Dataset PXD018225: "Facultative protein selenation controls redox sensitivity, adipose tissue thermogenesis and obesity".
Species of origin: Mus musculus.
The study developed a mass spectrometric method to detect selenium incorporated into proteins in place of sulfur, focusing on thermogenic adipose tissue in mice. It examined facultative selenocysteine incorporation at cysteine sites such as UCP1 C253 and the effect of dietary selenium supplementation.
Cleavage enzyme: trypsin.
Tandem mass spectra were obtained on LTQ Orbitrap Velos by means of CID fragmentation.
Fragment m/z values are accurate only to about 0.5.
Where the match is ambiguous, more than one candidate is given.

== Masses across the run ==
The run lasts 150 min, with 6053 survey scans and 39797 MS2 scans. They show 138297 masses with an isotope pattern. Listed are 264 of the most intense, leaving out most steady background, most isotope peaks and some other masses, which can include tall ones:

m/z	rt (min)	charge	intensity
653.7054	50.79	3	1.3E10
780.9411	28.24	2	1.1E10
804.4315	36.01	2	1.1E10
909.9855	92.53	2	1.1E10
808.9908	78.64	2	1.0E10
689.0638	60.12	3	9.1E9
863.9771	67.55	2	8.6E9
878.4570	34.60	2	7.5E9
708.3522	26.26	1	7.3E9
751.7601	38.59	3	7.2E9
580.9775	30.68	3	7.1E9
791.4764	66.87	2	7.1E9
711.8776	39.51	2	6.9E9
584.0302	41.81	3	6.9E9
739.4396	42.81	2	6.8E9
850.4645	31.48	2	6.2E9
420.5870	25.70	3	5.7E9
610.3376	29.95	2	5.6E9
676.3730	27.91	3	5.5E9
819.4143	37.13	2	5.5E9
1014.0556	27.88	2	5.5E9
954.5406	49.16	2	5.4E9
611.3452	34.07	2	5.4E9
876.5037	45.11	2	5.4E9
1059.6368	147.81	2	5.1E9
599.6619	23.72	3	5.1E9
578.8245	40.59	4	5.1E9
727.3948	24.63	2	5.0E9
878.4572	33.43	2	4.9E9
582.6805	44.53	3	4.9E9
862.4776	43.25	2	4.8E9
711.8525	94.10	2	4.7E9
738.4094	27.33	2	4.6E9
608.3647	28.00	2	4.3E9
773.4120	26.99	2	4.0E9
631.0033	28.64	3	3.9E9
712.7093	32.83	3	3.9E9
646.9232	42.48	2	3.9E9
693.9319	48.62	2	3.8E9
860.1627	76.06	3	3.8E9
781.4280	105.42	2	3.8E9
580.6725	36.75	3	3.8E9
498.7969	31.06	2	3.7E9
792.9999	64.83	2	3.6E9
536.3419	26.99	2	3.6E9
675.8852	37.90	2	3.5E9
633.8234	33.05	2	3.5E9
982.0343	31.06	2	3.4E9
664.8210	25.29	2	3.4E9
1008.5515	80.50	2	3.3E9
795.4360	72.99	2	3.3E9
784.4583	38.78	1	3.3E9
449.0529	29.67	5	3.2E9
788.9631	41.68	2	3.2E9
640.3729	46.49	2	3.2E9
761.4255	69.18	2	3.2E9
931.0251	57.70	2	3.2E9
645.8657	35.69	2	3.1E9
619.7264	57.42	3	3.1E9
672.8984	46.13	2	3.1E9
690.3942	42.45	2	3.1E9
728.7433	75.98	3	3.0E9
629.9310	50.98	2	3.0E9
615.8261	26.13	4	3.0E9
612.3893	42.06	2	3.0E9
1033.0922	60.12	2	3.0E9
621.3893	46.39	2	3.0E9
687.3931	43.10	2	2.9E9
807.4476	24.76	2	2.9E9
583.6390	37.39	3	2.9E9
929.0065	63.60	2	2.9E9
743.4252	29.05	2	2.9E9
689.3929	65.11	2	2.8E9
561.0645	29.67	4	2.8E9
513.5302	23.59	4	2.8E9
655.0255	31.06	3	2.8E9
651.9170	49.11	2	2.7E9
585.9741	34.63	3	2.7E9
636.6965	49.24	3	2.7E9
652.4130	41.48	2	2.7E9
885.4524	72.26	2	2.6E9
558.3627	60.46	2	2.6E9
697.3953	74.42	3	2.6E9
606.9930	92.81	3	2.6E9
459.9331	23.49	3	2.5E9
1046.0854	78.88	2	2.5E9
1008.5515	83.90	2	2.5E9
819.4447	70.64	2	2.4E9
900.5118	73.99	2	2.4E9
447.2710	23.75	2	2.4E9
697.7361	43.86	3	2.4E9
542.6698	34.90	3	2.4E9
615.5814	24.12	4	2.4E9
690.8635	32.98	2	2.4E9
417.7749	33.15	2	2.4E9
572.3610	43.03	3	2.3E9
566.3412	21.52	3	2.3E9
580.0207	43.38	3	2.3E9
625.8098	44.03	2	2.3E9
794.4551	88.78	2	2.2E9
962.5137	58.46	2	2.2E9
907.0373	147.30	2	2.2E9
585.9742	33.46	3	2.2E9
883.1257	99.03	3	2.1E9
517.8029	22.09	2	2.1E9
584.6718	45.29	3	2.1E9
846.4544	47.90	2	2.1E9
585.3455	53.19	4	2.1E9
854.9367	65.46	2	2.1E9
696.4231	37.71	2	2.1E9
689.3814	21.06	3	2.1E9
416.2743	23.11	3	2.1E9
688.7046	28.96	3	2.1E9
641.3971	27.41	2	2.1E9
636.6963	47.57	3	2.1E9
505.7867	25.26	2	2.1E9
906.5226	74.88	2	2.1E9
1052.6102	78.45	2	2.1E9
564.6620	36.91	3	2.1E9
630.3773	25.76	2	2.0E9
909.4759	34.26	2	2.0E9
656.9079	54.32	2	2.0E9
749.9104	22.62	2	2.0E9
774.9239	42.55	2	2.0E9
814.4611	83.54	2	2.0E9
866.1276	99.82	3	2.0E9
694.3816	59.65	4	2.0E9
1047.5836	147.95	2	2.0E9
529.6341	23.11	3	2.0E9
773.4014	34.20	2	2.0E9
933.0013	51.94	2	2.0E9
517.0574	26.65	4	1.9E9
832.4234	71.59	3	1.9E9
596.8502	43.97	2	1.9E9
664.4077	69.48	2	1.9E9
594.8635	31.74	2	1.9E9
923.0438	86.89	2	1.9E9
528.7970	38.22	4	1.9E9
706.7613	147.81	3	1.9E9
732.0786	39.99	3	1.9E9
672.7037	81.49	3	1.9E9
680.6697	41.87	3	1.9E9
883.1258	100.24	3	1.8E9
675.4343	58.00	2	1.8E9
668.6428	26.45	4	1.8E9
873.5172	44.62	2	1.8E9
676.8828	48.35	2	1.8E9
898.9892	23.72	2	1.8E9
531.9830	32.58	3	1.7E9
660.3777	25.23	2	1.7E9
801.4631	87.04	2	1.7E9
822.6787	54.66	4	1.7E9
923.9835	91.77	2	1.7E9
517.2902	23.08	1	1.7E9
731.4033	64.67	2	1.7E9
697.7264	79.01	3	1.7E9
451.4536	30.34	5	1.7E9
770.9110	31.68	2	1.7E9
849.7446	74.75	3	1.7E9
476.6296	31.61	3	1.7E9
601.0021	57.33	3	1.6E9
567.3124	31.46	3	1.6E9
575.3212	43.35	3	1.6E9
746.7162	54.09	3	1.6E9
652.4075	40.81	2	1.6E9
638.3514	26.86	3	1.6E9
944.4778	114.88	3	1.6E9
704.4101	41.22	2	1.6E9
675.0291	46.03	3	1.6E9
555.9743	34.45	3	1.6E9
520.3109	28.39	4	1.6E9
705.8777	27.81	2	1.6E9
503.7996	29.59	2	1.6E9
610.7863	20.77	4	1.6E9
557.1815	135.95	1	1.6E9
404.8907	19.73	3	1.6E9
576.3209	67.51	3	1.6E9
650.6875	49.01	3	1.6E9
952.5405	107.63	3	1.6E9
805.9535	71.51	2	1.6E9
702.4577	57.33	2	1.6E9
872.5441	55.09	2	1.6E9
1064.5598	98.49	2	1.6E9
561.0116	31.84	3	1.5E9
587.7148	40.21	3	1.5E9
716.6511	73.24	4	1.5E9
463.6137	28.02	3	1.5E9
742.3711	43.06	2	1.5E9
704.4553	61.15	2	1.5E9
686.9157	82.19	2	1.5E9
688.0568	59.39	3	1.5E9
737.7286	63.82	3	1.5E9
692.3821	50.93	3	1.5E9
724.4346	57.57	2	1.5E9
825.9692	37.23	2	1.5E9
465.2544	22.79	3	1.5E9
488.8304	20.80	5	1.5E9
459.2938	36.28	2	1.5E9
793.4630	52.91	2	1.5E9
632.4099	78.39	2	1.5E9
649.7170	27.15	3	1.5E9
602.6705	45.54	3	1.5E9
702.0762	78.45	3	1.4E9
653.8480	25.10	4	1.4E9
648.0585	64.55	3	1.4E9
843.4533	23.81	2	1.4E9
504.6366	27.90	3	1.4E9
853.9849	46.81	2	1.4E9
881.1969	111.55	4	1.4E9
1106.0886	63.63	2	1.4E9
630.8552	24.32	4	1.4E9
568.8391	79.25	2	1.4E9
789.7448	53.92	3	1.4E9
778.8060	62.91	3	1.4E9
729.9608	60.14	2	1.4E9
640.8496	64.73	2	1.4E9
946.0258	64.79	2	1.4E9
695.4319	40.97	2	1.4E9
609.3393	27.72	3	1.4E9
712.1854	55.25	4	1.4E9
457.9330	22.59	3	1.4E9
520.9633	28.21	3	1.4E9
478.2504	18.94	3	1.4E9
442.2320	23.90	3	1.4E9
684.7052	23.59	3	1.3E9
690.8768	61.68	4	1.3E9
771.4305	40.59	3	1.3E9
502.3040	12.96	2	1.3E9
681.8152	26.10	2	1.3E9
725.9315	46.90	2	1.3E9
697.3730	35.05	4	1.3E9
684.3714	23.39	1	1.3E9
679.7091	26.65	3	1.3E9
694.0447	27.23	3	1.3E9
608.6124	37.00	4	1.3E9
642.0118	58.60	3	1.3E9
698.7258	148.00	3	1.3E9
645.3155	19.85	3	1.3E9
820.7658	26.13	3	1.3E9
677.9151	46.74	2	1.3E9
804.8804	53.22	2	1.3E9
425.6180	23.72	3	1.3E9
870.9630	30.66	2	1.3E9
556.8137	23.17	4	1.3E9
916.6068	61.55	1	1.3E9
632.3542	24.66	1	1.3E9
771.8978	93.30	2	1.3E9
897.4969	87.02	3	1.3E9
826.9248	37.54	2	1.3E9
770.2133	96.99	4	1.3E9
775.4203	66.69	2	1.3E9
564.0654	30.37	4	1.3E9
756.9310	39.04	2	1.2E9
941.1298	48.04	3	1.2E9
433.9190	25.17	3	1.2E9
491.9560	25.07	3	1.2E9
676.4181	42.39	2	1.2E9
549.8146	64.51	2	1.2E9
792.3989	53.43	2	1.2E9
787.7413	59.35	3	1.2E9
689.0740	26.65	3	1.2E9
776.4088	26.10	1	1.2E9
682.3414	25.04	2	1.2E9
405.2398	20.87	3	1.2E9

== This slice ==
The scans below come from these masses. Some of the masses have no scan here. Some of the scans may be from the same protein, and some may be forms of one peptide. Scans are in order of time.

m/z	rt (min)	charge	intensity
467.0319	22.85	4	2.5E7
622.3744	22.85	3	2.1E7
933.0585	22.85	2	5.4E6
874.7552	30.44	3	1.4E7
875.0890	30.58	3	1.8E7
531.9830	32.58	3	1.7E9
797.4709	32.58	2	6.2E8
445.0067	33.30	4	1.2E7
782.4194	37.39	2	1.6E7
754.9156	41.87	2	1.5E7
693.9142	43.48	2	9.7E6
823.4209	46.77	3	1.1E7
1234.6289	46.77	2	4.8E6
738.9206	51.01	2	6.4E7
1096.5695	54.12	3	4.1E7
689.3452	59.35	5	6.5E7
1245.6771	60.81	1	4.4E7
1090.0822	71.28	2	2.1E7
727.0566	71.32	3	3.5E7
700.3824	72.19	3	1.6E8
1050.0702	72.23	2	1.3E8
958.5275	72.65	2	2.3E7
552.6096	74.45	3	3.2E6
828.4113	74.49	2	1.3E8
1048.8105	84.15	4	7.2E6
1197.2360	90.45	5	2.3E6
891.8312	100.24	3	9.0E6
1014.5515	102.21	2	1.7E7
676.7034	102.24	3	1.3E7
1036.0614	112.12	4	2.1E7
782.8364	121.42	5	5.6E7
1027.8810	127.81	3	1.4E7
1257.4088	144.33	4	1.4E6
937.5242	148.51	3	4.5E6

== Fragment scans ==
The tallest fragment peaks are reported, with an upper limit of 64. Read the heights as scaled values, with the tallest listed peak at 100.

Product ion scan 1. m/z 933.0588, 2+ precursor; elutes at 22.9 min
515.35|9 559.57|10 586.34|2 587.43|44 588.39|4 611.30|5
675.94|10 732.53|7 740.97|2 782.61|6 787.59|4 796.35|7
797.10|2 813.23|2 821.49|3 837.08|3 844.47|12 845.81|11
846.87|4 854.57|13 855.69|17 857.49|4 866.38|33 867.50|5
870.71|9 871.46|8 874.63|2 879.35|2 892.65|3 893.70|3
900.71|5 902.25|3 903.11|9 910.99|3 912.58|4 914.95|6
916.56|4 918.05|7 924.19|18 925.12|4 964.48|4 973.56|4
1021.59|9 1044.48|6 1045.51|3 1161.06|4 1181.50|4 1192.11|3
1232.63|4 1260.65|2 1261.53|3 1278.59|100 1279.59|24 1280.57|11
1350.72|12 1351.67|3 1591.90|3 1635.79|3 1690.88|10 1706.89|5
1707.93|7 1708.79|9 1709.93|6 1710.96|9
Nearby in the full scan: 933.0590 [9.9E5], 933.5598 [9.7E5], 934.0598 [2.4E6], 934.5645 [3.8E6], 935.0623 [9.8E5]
Best match: (+229.16)-K(+229.16)PHAESLELQVR
Est. probability: 0.99
Alternatives: n/a
Fragment ions: y4+ 515.35; b1+ 587.43; b1+ iso1 588.39; b8++ 675.94; b3+ 821.49; y7+ 844.47; b4-H2O+ 874.63; b4+ 892.65; precursor-H2O++ 924.19; y8+ 973.56; b5+ 1021.59; y9+ 1044.48; y9+ iso1 1045.51; y11-H2O+ 1260.65; y11-NH3+ 1261.53; y11+ 1278.59; y11+ iso1 1279.59; b8+ 1350.72; b8+ iso1 1351.67; b10+ 1591.90; b11+ 1690.88

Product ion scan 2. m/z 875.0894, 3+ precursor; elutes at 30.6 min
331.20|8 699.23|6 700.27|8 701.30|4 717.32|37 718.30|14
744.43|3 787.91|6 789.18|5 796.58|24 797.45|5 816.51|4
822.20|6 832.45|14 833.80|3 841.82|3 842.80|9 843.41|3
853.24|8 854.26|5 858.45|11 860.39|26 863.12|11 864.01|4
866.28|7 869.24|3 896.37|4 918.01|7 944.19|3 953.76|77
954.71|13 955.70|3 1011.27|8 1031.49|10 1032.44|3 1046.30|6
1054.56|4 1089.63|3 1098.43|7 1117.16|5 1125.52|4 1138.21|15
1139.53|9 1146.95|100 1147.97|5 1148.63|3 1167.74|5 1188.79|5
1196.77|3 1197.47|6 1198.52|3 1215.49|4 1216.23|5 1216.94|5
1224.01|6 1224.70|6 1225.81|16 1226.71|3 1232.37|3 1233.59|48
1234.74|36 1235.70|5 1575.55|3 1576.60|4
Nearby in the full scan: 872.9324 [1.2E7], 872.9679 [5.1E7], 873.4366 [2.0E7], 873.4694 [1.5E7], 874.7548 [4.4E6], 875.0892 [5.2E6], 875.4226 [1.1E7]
Best match: (+229.16)-TPSSWNESSC(+125.05)K(+229.16)DQGWGGGR at M+1
Est. probability: 0.95
Alternatives: n/a
Fragment ions: b1+ 331.20; y7-H2O+ 699.23; y7-NH3+ or y10-H2O++ 700.27; y7+ 717.32; y7+ iso1 718.30; y12++ 796.58; y8+ 832.45; y14++ 918.01; b12++ 953.76; y15++ 1011.27; b7+ 1031.49; b7+ iso1 1032.44; y16++ 1054.56; b15++ 1139.53; y18++ 1146.95; b16++ 1167.74; b18++ 1224.70

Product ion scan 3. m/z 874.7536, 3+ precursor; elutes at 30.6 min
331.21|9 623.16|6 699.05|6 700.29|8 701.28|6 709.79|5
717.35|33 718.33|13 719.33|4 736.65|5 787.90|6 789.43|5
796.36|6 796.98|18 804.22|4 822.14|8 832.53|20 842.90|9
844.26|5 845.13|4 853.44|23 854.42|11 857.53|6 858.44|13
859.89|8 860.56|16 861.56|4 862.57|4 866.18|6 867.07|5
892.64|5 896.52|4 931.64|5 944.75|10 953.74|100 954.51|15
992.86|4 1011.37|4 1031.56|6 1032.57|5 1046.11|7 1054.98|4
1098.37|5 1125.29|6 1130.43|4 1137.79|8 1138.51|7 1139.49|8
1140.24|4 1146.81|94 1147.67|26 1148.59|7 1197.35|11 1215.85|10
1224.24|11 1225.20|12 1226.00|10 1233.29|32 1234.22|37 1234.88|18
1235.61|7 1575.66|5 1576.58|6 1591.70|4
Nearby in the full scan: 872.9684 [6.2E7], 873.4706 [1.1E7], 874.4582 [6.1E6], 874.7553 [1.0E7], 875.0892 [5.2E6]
Best match: (+229.16)-TPSSWNESSC(+125.05)K(+229.16)DQGWGGGR
Est. probability: 0.99
Alternatives: n/a
Fragment ions: b1+ 331.21; y7+ 717.35; y7+ iso1 718.33; y12++ 796.36; y8+ 832.53; b12-H2O++ 944.75; b12++ 953.74; b7+ 1031.56; b7+ iso1 1032.57; y18++ 1146.81; b18-H2O++ 1215.85; y12+ 1591.70

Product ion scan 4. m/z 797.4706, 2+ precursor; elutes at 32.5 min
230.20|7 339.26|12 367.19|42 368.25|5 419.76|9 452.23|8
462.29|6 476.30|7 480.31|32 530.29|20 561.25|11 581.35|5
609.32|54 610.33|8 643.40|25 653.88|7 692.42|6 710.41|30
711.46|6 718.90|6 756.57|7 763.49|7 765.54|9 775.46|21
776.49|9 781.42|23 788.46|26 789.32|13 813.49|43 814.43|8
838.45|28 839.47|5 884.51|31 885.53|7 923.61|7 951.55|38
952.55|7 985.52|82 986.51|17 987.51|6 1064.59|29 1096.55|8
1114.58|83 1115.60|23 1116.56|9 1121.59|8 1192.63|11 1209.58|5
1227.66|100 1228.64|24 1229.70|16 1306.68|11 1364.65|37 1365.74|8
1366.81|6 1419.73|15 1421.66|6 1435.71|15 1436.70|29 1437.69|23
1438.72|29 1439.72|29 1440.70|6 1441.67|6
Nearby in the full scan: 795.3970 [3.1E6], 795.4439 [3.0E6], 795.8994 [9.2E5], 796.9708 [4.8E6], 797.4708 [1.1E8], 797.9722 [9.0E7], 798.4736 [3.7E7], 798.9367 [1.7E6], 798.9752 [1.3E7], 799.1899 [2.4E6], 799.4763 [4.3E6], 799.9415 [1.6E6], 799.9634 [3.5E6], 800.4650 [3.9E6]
Best match: (+229.16)-HLETAGILGANIR
Est. probability: 0.99
Alternatives: n/a
Fragment ions: a1+ 339.26; b1+ 367.19; b1+ iso1 368.25; b6++ 419.76; a2+ 452.23; b2-H2O+ 462.29; b7++ 476.30; b2+ 480.31; y5+ 530.29; a3+ 581.35; b3+ 609.32; b3+ iso1 610.33; y6+ 643.40; b11++ 653.88; b4-H2O+ 692.42; b4+ 710.41; b4+ iso1 711.46; y7+ 756.57; b5-H2O+ 763.49; b5+ 781.42; precursor-H2O++ 788.46; y8+ 813.49; y8+ iso1 814.43; b6+ 838.45; b6+ iso1 839.47; y9+ 884.51; y9+ iso1 885.53; a7+ 923.61; b7+ 951.55; b7+ iso1 952.55; y10+ 985.52; y10+ iso1 986.51; b8+ 1064.59; y11-H2O+ 1096.55; y11+ 1114.58; y11+ iso1 1115.60; b9+ 1121.59; b10+ 1192.63; y12-H2O+ 1209.58; y12+ 1227.66; y12+ iso1 1228.64; b11+ 1306.68; b12+ 1419.73

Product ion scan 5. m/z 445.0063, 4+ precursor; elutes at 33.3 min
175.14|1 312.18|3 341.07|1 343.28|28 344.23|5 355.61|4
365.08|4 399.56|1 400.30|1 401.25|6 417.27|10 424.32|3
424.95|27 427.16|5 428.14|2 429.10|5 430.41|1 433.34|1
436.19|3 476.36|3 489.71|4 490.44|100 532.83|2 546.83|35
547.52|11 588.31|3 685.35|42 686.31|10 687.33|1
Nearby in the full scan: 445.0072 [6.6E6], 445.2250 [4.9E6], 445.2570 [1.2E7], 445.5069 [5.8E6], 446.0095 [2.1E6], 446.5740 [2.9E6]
Best match: (+229.16)-K(+229.16)FNMIPFEHR
Est. probability: 0.99
Alternatives: n/a
Fragment ions: y2+ 312.18; y5++ 343.28; b3++ 424.95; b4++ 490.44; b5++ 546.83; y4+ 588.31; y5+ 685.35; y5+ iso1 686.31

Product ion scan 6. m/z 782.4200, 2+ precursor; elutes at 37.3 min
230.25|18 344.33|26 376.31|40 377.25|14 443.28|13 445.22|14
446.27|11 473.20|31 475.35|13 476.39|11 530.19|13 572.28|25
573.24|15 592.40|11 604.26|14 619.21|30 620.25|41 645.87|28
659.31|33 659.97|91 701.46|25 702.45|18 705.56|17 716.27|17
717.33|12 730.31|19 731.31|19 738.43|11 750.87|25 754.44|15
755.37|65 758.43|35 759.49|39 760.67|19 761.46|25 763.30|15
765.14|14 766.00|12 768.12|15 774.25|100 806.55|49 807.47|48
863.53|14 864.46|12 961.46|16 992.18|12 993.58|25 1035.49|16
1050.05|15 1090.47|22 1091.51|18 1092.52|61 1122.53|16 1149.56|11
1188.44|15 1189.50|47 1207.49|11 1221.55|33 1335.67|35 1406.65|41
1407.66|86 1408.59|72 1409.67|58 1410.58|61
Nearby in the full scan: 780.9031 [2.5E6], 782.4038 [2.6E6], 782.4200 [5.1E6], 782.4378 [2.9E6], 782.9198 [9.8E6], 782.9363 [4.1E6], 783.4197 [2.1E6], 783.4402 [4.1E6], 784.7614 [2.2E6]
Best match: (+229.16)-NEGC(+125.05)PSFVK(+229.16)
Est. probability: 0.90
Alternatives: n/a
Fragment ions: b1+ 344.33; y1+ 376.31; y1+ iso1 377.25; a2+ 445.22; b2+ 473.20; y2+ 475.35; b3+ 530.19; b4+ 758.43; y5+ 806.55

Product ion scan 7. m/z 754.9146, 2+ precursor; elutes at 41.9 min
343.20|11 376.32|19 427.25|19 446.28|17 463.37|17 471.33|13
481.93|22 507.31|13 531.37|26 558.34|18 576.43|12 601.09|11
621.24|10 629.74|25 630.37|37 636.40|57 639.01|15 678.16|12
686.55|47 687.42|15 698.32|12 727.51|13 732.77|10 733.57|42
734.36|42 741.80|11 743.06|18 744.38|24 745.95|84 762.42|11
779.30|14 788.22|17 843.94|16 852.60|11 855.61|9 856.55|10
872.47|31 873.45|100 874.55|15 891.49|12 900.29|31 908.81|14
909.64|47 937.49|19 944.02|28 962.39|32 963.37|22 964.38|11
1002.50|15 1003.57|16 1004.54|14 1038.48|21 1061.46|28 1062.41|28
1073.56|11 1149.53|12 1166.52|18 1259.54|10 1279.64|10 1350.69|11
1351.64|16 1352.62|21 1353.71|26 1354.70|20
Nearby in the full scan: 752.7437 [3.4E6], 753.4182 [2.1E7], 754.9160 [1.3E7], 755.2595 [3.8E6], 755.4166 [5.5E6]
Best match: (+229.16)-LQTWDEMK(+229.16)
Est. probability: 0.99
Alternatives: n/a
Fragment ions: b1+ 343.20; y1+ 376.32; b2+ 471.33; y2+ 507.31; y3+ 636.40; precursor-H2O++ 745.95; b5-H2O+ 855.61; b5+ 873.45; b5+ iso1 874.55; y5+ 937.49; b6+ 1002.50; y6+ 1038.48; y7-NH3+ 1149.53; y7+ 1166.52

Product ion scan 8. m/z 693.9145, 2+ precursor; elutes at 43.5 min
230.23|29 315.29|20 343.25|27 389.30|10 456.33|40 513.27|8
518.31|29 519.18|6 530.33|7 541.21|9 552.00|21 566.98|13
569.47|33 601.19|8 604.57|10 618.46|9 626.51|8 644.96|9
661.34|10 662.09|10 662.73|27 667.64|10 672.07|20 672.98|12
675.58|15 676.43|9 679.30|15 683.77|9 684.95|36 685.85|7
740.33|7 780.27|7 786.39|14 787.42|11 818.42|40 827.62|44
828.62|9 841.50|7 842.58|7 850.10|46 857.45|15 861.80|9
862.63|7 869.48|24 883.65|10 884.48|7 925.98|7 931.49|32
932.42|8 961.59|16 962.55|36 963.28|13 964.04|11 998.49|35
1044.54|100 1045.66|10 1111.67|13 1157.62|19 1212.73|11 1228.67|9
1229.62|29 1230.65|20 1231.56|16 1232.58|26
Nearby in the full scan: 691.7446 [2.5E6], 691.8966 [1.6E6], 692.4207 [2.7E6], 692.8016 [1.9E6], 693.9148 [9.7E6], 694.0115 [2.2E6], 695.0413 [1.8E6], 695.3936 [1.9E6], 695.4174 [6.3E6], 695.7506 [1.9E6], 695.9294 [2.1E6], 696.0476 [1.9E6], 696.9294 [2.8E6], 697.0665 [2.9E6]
Best match: (+229.16)-ILIGNEELTR
Est. probability: 0.99
Alternatives: n/a
Fragment ions: a1+ 315.29; b1+ 343.25; y3+ 389.30; b2+ 456.33; y4+ 518.31; y4+ iso1 519.18; b3+ 569.47; b4+ 626.51; precursor-H2O++ 684.95; y7+ 818.42; a6+ 841.50; b6+ 869.48; y8+ 931.49; y8+ iso1 932.42; b7+ 998.49; y9+ 1044.54; y9+ iso1 1045.66; b8+ 1111.67; b9+ 1212.73

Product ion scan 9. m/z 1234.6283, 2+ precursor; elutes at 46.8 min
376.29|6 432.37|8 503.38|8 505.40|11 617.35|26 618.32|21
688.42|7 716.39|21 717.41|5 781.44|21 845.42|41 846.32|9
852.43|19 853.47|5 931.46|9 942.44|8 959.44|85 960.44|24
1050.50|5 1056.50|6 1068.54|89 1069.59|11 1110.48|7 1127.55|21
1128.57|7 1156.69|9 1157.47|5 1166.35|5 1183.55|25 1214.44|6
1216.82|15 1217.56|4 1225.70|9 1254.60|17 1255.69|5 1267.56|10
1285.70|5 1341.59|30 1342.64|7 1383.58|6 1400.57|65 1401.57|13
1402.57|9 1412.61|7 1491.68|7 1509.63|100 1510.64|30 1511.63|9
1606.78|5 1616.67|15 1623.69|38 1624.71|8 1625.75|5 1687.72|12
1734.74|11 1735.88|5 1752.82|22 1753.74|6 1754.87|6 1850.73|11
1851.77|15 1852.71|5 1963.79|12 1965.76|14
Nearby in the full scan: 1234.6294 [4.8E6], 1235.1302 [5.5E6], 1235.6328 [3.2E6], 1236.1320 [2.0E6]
Best match: (+229.16)-MAANVENPASADSEAYIEK(+229.16)
Est. probability: 0.99
Alternatives: n/a
Fragment ions: y1+ 376.29; b2+ 432.37; b3+ 503.38; y2+ 505.40; b4+ 617.35; y3+ 618.32; a5+ 688.42; b5+ 716.39; b5+ iso1 717.41; y4+ 781.44; b6+ 845.42; b6+ iso1 846.32; y5+ 852.43; y5+ iso1 853.47; a7+ 931.46; b7-NH3+ 942.44; b7+ 959.44; b7+ iso1 960.44; y7-H2O+ 1050.50; b8+ 1056.50; y7+ 1068.54; y7+ iso1 1069.59; b9-NH3+ 1110.48; b9+ 1127.55; b9+ iso1 1128.57; y8+ 1183.55; b10+ 1214.44; precursor-H2O++ 1225.70; y9+ 1254.60; y9+ iso1 1255.69; b11-H2O+ 1267.56; b11+ 1285.70; y10+ 1341.59; y10+ iso1 1342.64; b12-NH3+ 1383.58; b12+ 1400.57; b12+ iso1 1401.57; y11+ 1412.61; y12-H2O+ 1491.68; y12+ 1509.63; y12+ iso1 1510.64; y13-NH3+ 1606.78; b14+ 1616.67; y13+ 1623.69; y13+ iso1 1624.71; b15+ 1687.72; y14-H2O+ 1734.74; y14-H2O+ iso1 1735.88; y14+ 1752.82; y14+ iso1 1753.74; b16+ 1850.73; y15+ 1851.77; y15+ iso1 1852.71; b17+ 1963.79; y16+ 1965.76

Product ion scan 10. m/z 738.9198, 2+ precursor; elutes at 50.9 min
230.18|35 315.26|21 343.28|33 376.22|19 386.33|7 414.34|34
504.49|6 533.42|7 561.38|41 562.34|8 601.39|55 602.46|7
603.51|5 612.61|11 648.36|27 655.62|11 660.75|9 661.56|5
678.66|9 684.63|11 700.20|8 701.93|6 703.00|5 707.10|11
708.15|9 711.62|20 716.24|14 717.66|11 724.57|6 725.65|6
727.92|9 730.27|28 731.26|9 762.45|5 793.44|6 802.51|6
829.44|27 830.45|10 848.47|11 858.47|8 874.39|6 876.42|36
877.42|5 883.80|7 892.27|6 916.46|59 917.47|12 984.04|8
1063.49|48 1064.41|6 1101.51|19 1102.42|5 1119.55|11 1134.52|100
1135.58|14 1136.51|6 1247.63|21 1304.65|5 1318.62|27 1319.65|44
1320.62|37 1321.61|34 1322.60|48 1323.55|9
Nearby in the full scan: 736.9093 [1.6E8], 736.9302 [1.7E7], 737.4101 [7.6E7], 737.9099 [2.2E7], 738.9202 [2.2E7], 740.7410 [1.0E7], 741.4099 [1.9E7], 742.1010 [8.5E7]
Best match: (+229.16)-IAFSC(+125.05)PQK(+229.16)
Est. probability: 0.99
Alternatives: n/a
Fragment ions: a1+ 315.26; b1+ 343.28; y1+ 376.22; a2+ 386.33; b2+ 414.34; y2+ 504.49; a3+ 533.42; b3+ 561.38; b3+ iso1 562.34; y3+ 601.39; y3+ iso1 602.46; b4+ 648.36; y4+ 829.44; y4+ iso1 830.45; a5+ 848.47; b5-H2O+ 858.47; b5+ 876.42; b5+ iso1 877.42; y5+ 916.46; y5+ iso1 917.47; y6+ 1063.49; y6+ iso1 1064.41; b7+ 1101.51; b7+ iso1 1102.42; y7+ 1134.52; y7+ iso1 1135.58

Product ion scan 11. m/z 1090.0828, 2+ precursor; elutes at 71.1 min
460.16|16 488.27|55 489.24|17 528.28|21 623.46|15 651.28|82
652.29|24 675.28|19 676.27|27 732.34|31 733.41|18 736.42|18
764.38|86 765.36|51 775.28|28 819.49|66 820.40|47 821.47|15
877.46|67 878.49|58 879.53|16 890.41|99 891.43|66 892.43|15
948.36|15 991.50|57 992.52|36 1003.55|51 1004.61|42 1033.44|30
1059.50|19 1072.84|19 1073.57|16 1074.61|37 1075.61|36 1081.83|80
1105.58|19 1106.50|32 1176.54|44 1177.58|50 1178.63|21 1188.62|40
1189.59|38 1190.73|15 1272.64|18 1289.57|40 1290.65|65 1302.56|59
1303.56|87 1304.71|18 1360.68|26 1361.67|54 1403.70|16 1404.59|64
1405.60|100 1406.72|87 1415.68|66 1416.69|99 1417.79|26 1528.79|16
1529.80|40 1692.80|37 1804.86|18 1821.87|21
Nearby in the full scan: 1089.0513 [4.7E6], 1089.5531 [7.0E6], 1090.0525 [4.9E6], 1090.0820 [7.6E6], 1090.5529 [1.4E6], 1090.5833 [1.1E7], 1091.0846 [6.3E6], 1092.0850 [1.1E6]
Best match: (+229.16)-EEYILNNAIASC(+125.05)QK(+229.16)
Est. probability: 0.99
Alternatives: n/a
Fragment ions: a2+ 460.16; b2+ 488.27; b2+ iso1 489.24; b3+ 651.28; b3+ iso1 652.29; y3+ 732.34; y3+ iso1 733.41; a4+ 736.42; b4+ 764.38; b4+ iso1 765.36; y4+ 819.49; b5+ 877.46; y5+ 890.41; y5+ iso1 891.43; b6+ 991.50; b6+ iso1 992.52; y6+ 1003.55; y7+ 1074.61; b7+ 1105.58; b8+ 1176.54; y8+ 1188.62; b9-NH3+ 1272.64; b9+ 1289.57; y9+ 1302.56; b10+ 1360.68; y10+ 1415.68; y11+ 1528.79

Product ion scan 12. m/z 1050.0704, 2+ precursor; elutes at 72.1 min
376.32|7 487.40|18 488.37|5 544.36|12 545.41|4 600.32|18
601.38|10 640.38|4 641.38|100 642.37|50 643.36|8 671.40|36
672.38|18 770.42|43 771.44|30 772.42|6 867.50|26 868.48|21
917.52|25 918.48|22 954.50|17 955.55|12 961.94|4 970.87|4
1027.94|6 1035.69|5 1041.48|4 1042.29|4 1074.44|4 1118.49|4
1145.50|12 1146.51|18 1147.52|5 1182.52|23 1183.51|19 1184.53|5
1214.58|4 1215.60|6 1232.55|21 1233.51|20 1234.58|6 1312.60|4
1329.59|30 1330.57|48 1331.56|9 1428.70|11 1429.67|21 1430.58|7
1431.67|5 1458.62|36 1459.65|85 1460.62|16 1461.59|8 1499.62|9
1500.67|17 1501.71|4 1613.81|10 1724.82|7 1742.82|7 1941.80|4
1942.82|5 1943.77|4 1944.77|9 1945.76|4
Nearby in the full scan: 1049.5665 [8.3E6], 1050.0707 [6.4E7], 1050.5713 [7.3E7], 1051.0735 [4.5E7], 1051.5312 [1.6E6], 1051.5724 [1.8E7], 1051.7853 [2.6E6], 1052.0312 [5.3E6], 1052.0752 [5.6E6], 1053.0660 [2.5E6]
Best match: (+229.16)-QELAVFC(+125.05)SPEPPAK(+229.16)
Est. probability: 0.99
Alternatives: n/a
Fragment ions: y1+ 376.32; b2+ 487.40; b2+ iso1 488.37; y3+ 544.36; y3+ iso1 545.41; b3+ 600.32; y4+ 641.38; y4+ iso1 642.37; b4+ 671.40; b4+ iso1 672.38; y5+ or b5+ 770.42; y6+ 867.50; b6+ 917.52; y7+ 954.50; y7+ iso1 955.55; b7+ 1145.50; y8+ 1182.52; y8+ iso1 1183.51; b8-H2O+ 1214.58; b8-NH3+ 1215.60; b8+ 1232.55; b8+ iso1 1233.51; y9+ or b9+ 1329.59; y10+ 1428.70; b10+ 1458.62; y11+ 1499.62; y13-NH3+ 1724.82

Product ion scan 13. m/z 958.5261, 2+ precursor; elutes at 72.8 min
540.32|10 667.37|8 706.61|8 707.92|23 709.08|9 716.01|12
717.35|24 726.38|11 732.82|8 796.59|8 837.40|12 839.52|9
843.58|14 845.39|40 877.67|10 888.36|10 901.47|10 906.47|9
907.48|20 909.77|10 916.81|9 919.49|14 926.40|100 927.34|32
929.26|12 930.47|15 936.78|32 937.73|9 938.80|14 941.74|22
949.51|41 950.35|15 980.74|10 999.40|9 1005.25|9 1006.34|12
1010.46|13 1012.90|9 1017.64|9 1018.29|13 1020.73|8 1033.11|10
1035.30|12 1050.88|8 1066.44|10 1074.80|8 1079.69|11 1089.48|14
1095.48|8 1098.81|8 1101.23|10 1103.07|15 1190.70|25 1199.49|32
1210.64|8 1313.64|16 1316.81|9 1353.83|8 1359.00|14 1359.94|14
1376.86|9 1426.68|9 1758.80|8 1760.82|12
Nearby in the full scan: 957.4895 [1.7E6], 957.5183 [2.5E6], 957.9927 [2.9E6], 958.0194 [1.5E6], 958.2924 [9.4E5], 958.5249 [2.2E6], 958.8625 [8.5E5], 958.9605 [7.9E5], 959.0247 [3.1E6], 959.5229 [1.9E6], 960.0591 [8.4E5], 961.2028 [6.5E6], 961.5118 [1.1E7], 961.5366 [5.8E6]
Best match: (+229.16)-YFWTGLSDVQNK(+229.16)
Est. probability: 0.99
Alternatives: n/a
Fragment ions: b2+ 540.32; y4+ 717.35; b3+ 726.38; y6-H2O+ 901.47; y6+ 919.49; precursor-H2O++ 949.51; b7-H2O+ 1066.44; y8+ 1089.48; y9+ 1190.70; b8+ 1199.49; y10+ 1376.86; b10+ 1426.68

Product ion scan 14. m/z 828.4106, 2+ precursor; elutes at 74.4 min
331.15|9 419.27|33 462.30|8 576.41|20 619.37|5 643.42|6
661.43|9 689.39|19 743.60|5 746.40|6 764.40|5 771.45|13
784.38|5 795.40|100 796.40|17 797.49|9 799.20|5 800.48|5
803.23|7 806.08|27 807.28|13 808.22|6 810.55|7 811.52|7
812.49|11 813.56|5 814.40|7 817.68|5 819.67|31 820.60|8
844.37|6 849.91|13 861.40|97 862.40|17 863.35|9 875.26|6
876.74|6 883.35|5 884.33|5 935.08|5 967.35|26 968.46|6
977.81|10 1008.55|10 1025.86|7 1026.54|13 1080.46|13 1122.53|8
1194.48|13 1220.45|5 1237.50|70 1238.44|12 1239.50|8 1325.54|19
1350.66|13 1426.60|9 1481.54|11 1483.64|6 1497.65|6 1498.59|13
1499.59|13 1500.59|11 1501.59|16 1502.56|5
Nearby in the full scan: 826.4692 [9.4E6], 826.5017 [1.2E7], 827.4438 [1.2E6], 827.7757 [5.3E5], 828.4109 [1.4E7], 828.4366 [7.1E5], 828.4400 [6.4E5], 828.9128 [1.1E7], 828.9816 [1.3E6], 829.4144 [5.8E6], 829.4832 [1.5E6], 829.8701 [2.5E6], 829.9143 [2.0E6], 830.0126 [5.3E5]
Best match: (+229.16)-TMNLGDFNDIMR
Est. probability: 0.99
Alternatives: n/a
Fragment ions: b1+ 331.15; y3+ 419.27; b2+ 462.30; b3+ 576.41; a4+ 661.43; b4+ 689.39; b5+ 746.40; y6+ 795.40; y6+ iso1 796.40; precursor-H2O++ 819.67; b6-NH3+ 844.37; b6+ 861.40; b6+ iso1 862.40; y8+ 967.35; y8+ iso1 968.46; b7+ 1008.55; y9+ 1080.46; b8+ 1122.53; y10+ 1194.48; b9-NH3+ 1220.45; b9+ 1237.50; b9+ iso1 1238.44; y11+ 1325.54; b10+ 1350.66; b11+ 1481.54

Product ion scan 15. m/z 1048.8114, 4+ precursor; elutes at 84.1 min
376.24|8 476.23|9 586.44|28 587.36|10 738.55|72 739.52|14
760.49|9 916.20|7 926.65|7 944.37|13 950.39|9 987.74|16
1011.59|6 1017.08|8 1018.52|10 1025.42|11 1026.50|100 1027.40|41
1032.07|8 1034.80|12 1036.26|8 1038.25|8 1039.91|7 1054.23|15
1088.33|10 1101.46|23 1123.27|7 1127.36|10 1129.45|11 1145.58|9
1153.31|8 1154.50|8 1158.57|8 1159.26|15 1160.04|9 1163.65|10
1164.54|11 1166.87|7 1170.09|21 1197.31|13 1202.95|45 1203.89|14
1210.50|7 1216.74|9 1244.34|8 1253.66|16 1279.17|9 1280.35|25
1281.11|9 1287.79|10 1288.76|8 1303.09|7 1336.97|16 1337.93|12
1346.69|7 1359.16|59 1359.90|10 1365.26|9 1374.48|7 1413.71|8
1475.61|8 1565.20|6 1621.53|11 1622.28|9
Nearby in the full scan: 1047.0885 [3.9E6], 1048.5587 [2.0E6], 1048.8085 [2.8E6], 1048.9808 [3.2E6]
Best match: (+229.16)-LRGQYQGLSQDPNSLSNLDQDLPNNMIHQVPIK(+229.16) at M+1
Est. probability: 0.50
Alternatives: (+229.16)-LRGQYQGLSQDPN(+0.98)SLSNLDQDLPNNMIHQVPIK(+229.16) - 0.25; (+229.16)-LRGQYQGLSQDPNSLSN(+0.98)LDQDLPNNMIHQVPIK(+229.16) - 0.15
Fragment ions (first sequence): y1+ 376.24; y3+ 586.44; y3+ iso1 587.36; b11++ 738.55; y11++ 760.49; y6+ 950.39; b16++ 987.74; y26+++ 1054.23; b8+ 1145.58; y18++ 1153.31; b19++ 1158.57; b30+++ 1202.95; y20-H2O++ 1244.34; y20++ 1253.66; b21++ 1280.35; b22++ 1336.97; y22++ 1359.16; b11+ 1475.61; b26++ 1565.20; b27++ 1621.53

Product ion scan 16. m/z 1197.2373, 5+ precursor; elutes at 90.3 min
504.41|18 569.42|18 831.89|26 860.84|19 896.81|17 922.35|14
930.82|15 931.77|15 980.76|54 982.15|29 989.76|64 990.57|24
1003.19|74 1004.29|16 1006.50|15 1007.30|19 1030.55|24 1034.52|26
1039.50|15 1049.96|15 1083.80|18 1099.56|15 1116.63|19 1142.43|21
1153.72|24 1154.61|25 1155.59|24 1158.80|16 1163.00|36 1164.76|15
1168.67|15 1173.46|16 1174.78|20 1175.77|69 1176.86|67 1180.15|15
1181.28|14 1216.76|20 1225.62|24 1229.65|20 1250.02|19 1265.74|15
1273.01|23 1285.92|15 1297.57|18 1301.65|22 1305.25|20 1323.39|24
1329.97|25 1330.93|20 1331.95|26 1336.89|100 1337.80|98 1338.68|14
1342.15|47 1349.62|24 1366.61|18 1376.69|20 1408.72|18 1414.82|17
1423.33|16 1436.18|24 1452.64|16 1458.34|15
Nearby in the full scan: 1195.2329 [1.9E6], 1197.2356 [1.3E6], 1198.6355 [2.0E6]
Best match: no peptide assigned

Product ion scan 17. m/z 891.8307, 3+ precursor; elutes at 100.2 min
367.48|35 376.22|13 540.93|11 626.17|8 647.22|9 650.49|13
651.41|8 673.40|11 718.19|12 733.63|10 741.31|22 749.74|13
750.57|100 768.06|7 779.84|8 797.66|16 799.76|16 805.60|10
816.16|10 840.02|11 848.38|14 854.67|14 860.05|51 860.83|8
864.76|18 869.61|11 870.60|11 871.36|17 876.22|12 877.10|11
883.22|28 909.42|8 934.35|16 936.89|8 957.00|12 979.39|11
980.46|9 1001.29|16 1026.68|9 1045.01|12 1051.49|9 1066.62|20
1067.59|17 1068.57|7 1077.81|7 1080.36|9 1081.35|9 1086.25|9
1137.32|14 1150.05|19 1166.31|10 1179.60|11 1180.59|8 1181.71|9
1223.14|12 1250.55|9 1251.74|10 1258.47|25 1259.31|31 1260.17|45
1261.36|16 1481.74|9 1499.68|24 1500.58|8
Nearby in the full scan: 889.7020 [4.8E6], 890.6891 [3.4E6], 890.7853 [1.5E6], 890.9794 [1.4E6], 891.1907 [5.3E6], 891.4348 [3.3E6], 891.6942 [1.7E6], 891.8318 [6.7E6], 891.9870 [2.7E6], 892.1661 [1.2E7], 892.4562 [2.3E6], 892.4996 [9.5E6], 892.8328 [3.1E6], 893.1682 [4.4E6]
Best match: (+229.16)-NGGQSPYFIGMLISMDK(+229.16)K(+229.16)
Est. probability: 0.99
Alternatives: n/a
Fragment ions: y2++ 367.48; y1+ 376.22; b10++ 626.17; b5+ 673.40; y2+ 733.63; y9++ 741.31; y10++ 797.66; y3+ or b14++ 848.38; y11++ 871.36; y4+ 979.39; y4+ iso1 980.46; y13++ 1001.29; y14++ 1045.01; y5+ 1066.62; y5+ iso1 1067.59; b8+ 1080.36; y16++ 1137.32; b17++ 1150.05; y6+ 1179.60; y6+ iso1 1180.59; b10+ 1250.55

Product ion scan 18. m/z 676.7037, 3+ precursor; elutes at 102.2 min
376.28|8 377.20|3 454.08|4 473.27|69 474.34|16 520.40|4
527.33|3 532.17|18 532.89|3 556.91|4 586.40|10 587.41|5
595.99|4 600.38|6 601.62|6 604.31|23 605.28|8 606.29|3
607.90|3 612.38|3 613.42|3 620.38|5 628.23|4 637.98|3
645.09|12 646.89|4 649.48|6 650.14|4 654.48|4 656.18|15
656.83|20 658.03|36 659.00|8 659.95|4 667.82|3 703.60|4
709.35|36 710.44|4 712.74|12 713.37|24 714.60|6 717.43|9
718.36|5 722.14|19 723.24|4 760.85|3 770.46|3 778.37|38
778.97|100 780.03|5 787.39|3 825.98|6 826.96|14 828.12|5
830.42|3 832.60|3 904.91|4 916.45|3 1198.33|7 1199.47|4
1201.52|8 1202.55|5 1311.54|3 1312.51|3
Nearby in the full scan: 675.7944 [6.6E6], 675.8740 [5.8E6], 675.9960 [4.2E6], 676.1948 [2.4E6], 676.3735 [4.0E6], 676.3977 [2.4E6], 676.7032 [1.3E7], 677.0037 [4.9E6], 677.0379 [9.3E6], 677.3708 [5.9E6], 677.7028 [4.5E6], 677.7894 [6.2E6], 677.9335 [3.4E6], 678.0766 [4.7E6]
Best match: (+229.16)-ELWEEC(+125.05)GLQLPK(+229.16)
Est. probability: 0.99
Alternatives: n/a
Fragment ions: y1+ 376.28; y2+ 473.27; y2+ iso1 474.34; y7++ 556.91; y3+ 586.40; y3+ iso1 587.41; b8++ 658.03; b9-H2O++ 712.74; b9++ 722.14; b10++ 778.37; y10++ 778.97; b4+ 787.39; b5+ 916.45; b7+ 1201.52; b7+ iso1 1202.55

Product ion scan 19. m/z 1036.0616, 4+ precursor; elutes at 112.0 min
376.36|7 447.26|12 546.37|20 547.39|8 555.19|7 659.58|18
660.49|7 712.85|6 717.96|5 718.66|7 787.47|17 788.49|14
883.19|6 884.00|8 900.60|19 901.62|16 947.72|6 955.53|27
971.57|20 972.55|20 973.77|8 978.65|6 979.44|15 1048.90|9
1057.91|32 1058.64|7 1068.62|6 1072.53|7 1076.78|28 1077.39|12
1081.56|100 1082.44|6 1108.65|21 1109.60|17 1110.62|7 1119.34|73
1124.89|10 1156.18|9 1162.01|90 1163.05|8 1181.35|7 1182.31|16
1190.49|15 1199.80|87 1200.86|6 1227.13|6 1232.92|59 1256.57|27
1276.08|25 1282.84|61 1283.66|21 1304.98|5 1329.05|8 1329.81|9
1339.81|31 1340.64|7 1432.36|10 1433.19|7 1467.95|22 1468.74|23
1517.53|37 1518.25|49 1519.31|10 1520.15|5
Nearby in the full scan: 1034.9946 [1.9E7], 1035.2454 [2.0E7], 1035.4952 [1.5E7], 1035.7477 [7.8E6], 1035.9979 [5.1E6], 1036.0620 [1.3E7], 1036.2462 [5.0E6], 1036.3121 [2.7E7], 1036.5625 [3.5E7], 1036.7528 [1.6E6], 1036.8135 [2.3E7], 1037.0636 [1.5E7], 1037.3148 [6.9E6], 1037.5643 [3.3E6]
Best match: (+229.16)-SPC(+125.05)PSNPIQRPAYQGSNPISDIWAVHALQIVAK(+229.16)
Est. probability: 0.99
Alternatives: n/a
Fragment ions: y1+ 376.36; y2+ 447.26; y3+ 546.37; y3+ iso1 547.39; y4+ 659.58; y4+ iso1 660.49; b10++ 717.96; y5+ 787.47; y6+ 900.60; y24+++ 955.53; y7+ 971.57; b26+++ 1057.91; b17++ 1076.78; b27+++ 1081.56; y8+ 1108.65; y8+ iso1 1109.60; b28+++ 1119.34; y19++ or b18++ 1124.89; b21++ 1282.84; b23++ or y24++ 1432.36; b24++ 1467.95; b25++ 1517.53

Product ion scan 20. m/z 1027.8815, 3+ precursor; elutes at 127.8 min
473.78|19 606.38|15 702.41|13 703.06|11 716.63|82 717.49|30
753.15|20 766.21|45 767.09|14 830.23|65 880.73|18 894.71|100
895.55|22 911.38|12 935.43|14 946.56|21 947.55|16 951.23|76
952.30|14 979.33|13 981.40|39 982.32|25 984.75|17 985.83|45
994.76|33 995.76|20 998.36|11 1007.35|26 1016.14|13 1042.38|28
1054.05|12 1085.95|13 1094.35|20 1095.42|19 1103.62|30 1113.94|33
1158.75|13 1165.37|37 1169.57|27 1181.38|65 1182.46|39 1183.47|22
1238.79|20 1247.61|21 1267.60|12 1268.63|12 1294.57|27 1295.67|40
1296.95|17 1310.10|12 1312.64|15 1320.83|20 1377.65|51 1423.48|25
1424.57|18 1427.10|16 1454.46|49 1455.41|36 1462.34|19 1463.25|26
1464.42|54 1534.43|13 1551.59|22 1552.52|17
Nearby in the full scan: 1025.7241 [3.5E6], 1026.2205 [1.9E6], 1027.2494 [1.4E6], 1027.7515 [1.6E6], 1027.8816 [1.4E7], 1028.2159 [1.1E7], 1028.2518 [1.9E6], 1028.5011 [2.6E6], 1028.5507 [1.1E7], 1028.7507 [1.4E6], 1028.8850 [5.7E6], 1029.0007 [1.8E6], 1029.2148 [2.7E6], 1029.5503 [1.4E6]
Best match: (+229.16)-VLFK(+229.16)PGTTEVQELSLC(+125.05)FGGMADR
Est. probability: 0.99
Alternatives: n/a
Fragment ions: b4++ 473.78; y6+ 606.38; b9++ 716.63; y7+ 753.15; b10++ 766.21; b11++ 830.23; b12++ 894.71; b4+ 946.56; b4+ iso1 947.55; b13++ 951.23; y8+ 981.40; y8+ iso1 982.32; b14++ 994.76; y9+ 1094.35; b16++ 1165.37; y10+ 1181.38; y10+ iso1 1182.46; b17++ 1238.79; y20++ 1247.61; b18++ 1267.60; y11+ 1294.57; b19++ 1295.67; y21++ 1320.83; y22++ 1377.65; y12+ 1423.48; y12+ iso1 1424.57; b22++ 1454.46; y13+ 1551.59; y13+ iso1 1552.52

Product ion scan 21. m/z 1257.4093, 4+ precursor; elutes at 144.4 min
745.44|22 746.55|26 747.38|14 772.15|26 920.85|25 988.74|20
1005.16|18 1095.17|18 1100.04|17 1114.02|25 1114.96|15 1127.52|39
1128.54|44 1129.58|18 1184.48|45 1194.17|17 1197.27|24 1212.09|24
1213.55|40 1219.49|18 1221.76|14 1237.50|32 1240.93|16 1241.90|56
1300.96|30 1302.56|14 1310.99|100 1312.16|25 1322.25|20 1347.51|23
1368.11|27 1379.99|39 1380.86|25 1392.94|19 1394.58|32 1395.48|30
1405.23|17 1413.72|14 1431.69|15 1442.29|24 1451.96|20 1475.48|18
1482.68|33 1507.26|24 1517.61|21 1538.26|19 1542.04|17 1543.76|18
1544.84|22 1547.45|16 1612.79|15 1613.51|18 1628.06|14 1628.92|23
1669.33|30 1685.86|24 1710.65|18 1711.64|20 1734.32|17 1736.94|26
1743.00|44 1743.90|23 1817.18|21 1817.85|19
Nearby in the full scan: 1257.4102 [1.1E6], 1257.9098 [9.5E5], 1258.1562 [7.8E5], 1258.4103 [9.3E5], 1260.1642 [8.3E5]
Best match: (+229.16)-GYYEQTGVGPLPVVLFN(+0.98)GM(+15.99)PFEK(+229.16)EQLDPDELETITMHK(+229.16)
Est. probability: 0.50
Alternatives: (+229.16)-GYYEQTGVGPLPVVLFNGM(+15.99)PFEK(+229.16)EQLDPDELETITMHK(+229.16) at M+1 - 0.15; another sequence or form - 0.35
Fragment ions (first sequence): y4+ 745.44; b8+ 1127.52; b9+ 1184.48; y19++ 1379.99; b11+ 1394.58; b11+ iso1 1395.48; y23++ 1612.79; b25++ 1628.92; y24++ 1669.33; b27++ 1743.00; y27++ 1817.18

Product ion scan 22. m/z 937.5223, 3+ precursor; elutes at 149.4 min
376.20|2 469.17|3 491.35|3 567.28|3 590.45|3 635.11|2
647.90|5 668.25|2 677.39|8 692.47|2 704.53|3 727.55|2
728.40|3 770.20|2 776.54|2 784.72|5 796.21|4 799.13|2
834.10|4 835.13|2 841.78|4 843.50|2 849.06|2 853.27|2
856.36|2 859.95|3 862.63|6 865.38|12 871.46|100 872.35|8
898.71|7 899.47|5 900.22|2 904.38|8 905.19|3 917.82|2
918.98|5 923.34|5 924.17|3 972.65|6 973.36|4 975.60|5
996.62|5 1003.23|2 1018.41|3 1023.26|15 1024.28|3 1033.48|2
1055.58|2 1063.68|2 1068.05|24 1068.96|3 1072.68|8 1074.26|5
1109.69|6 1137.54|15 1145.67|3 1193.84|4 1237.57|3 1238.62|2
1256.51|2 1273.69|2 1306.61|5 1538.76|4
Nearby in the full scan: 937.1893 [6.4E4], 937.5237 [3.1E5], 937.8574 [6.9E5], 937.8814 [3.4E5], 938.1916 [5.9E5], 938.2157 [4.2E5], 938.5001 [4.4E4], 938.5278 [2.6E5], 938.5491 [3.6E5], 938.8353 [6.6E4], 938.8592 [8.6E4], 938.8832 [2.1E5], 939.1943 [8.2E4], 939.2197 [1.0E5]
Best match: unidentified

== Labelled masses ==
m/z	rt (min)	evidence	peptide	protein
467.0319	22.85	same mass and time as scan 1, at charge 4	(+229.16)-K(+229.16)PHAESLELQVR	Esyt1
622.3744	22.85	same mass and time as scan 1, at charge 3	(+229.16)-K(+229.16)PHAESLELQVR	Esyt1
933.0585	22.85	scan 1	(+229.16)-K(+229.16)PHAESLELQVR	Esyt1
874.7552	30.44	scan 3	(+229.16)-TPSSWNESSC(+125.05)K(+229.16)DQGWGGGR	Tnrc6b
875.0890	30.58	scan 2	(+229.16)-TPSSWNESSC(+125.05)K(+229.16)DQGWGGGR at M+1	Tnrc6b
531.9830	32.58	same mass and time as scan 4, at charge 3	(+229.16)-HLETAGILGANIR	Adhfe1
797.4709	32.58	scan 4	(+229.16)-HLETAGILGANIR	Adhfe1
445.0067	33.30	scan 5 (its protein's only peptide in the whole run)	(+229.16)-K(+229.16)FNMIPFEHR	Arhgap10 (rests on one peptide)
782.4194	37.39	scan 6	(+229.16)-NEGC(+125.05)PSFVK(+229.16)	Thoc1
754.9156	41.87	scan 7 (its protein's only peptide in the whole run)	(+229.16)-LQTWDEMK(+229.16)	Rigi (rests on one peptide)
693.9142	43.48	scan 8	(+229.16)-ILIGNEELTR	Thoc1
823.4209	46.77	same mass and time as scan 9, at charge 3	(+229.16)-MAANVENPASADSEAYIEK(+229.16)	Kif13b
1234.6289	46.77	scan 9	(+229.16)-MAANVENPASADSEAYIEK(+229.16)	Kif13b
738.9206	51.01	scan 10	(+229.16)-IAFSC(+125.05)PQK(+229.16)	Glod4
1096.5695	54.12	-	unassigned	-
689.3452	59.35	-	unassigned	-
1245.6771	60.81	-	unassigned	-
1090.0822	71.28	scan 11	(+229.16)-EEYILNNAIASC(+125.05)QK(+229.16)	Hibch
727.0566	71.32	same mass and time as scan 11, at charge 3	(+229.16)-EEYILNNAIASC(+125.05)QK(+229.16)	Hibch
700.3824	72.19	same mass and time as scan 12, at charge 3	(+229.16)-QELAVFC(+125.05)SPEPPAK(+229.16)	Tln1
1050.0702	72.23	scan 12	(+229.16)-QELAVFC(+125.05)SPEPPAK(+229.16)	Tln1
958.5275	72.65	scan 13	(+229.16)-YFWTGLSDVQNK(+229.16)	Mrc1
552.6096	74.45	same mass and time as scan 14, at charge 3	(+229.16)-TMNLGDFNDIMR	Tnrc6b
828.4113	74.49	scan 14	(+229.16)-TMNLGDFNDIMR	Tnrc6b
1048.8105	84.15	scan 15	(+229.16)-LRGQYQGLSQDPNSLSNLDQDLPNNMIHQVPIK(+229.16) at M+1 (uncertain)	Uggt1
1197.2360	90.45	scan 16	unassigned	-
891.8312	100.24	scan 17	(+229.16)-NGGQSPYFIGMLISMDK(+229.16)K(+229.16)	Mrc1
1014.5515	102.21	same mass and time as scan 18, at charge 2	(+229.16)-ELWEEC(+125.05)GLQLPK(+229.16)	Nudt17
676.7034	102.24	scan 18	(+229.16)-ELWEEC(+125.05)GLQLPK(+229.16)	Nudt17
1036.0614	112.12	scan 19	(+229.16)-SPC(+125.05)PSNPIQRPAYQGSNPISDIWAVHALQIVAK(+229.16)	Adhfe1
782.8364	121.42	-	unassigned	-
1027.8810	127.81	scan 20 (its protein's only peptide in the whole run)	(+229.16)-VLFK(+229.16)PGTTEVQELSLC(+125.05)FGGMADR	Xdh (rests on one peptide)
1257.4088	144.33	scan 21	(+229.16)-GYYEQTGVGPLPVVLFN(+0.98)GM(+15.99)PFEK(+229.16)EQLDPDELETITMHK(+229.16) (only a guess)	Uggt1, if the peptide is right
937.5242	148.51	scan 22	unassigned	-

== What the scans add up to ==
- Scans 2, 3 and 14: 2 peptides of Trinucleotide repeat-containing gene 6B protein (Tnrc6b, Q8BKI2). These scans cover residues 755-773 and 1131-1142 of its 1810 residues.
- Scans 4 and 19: 2 peptides of Hydroxyacid-oxoacid transhydrogenase, mitochondrial (Adhfe1, Q8R0N6). These scans cover residues 258-290 and 378-390 of its 465 residues.
- Scans 6 and 8: 2 peptides of THO complex subunit 1 (Thoc1, Q8R3N6). These scans cover residues 393-401 and 431-440 of its 657 residues.
- Scans 13 and 17: 2 peptides of Macrophage mannose receptor 1 (Mrc1, Q61830). These scans cover residues 562-573 and 854-871 of its 1456 residues.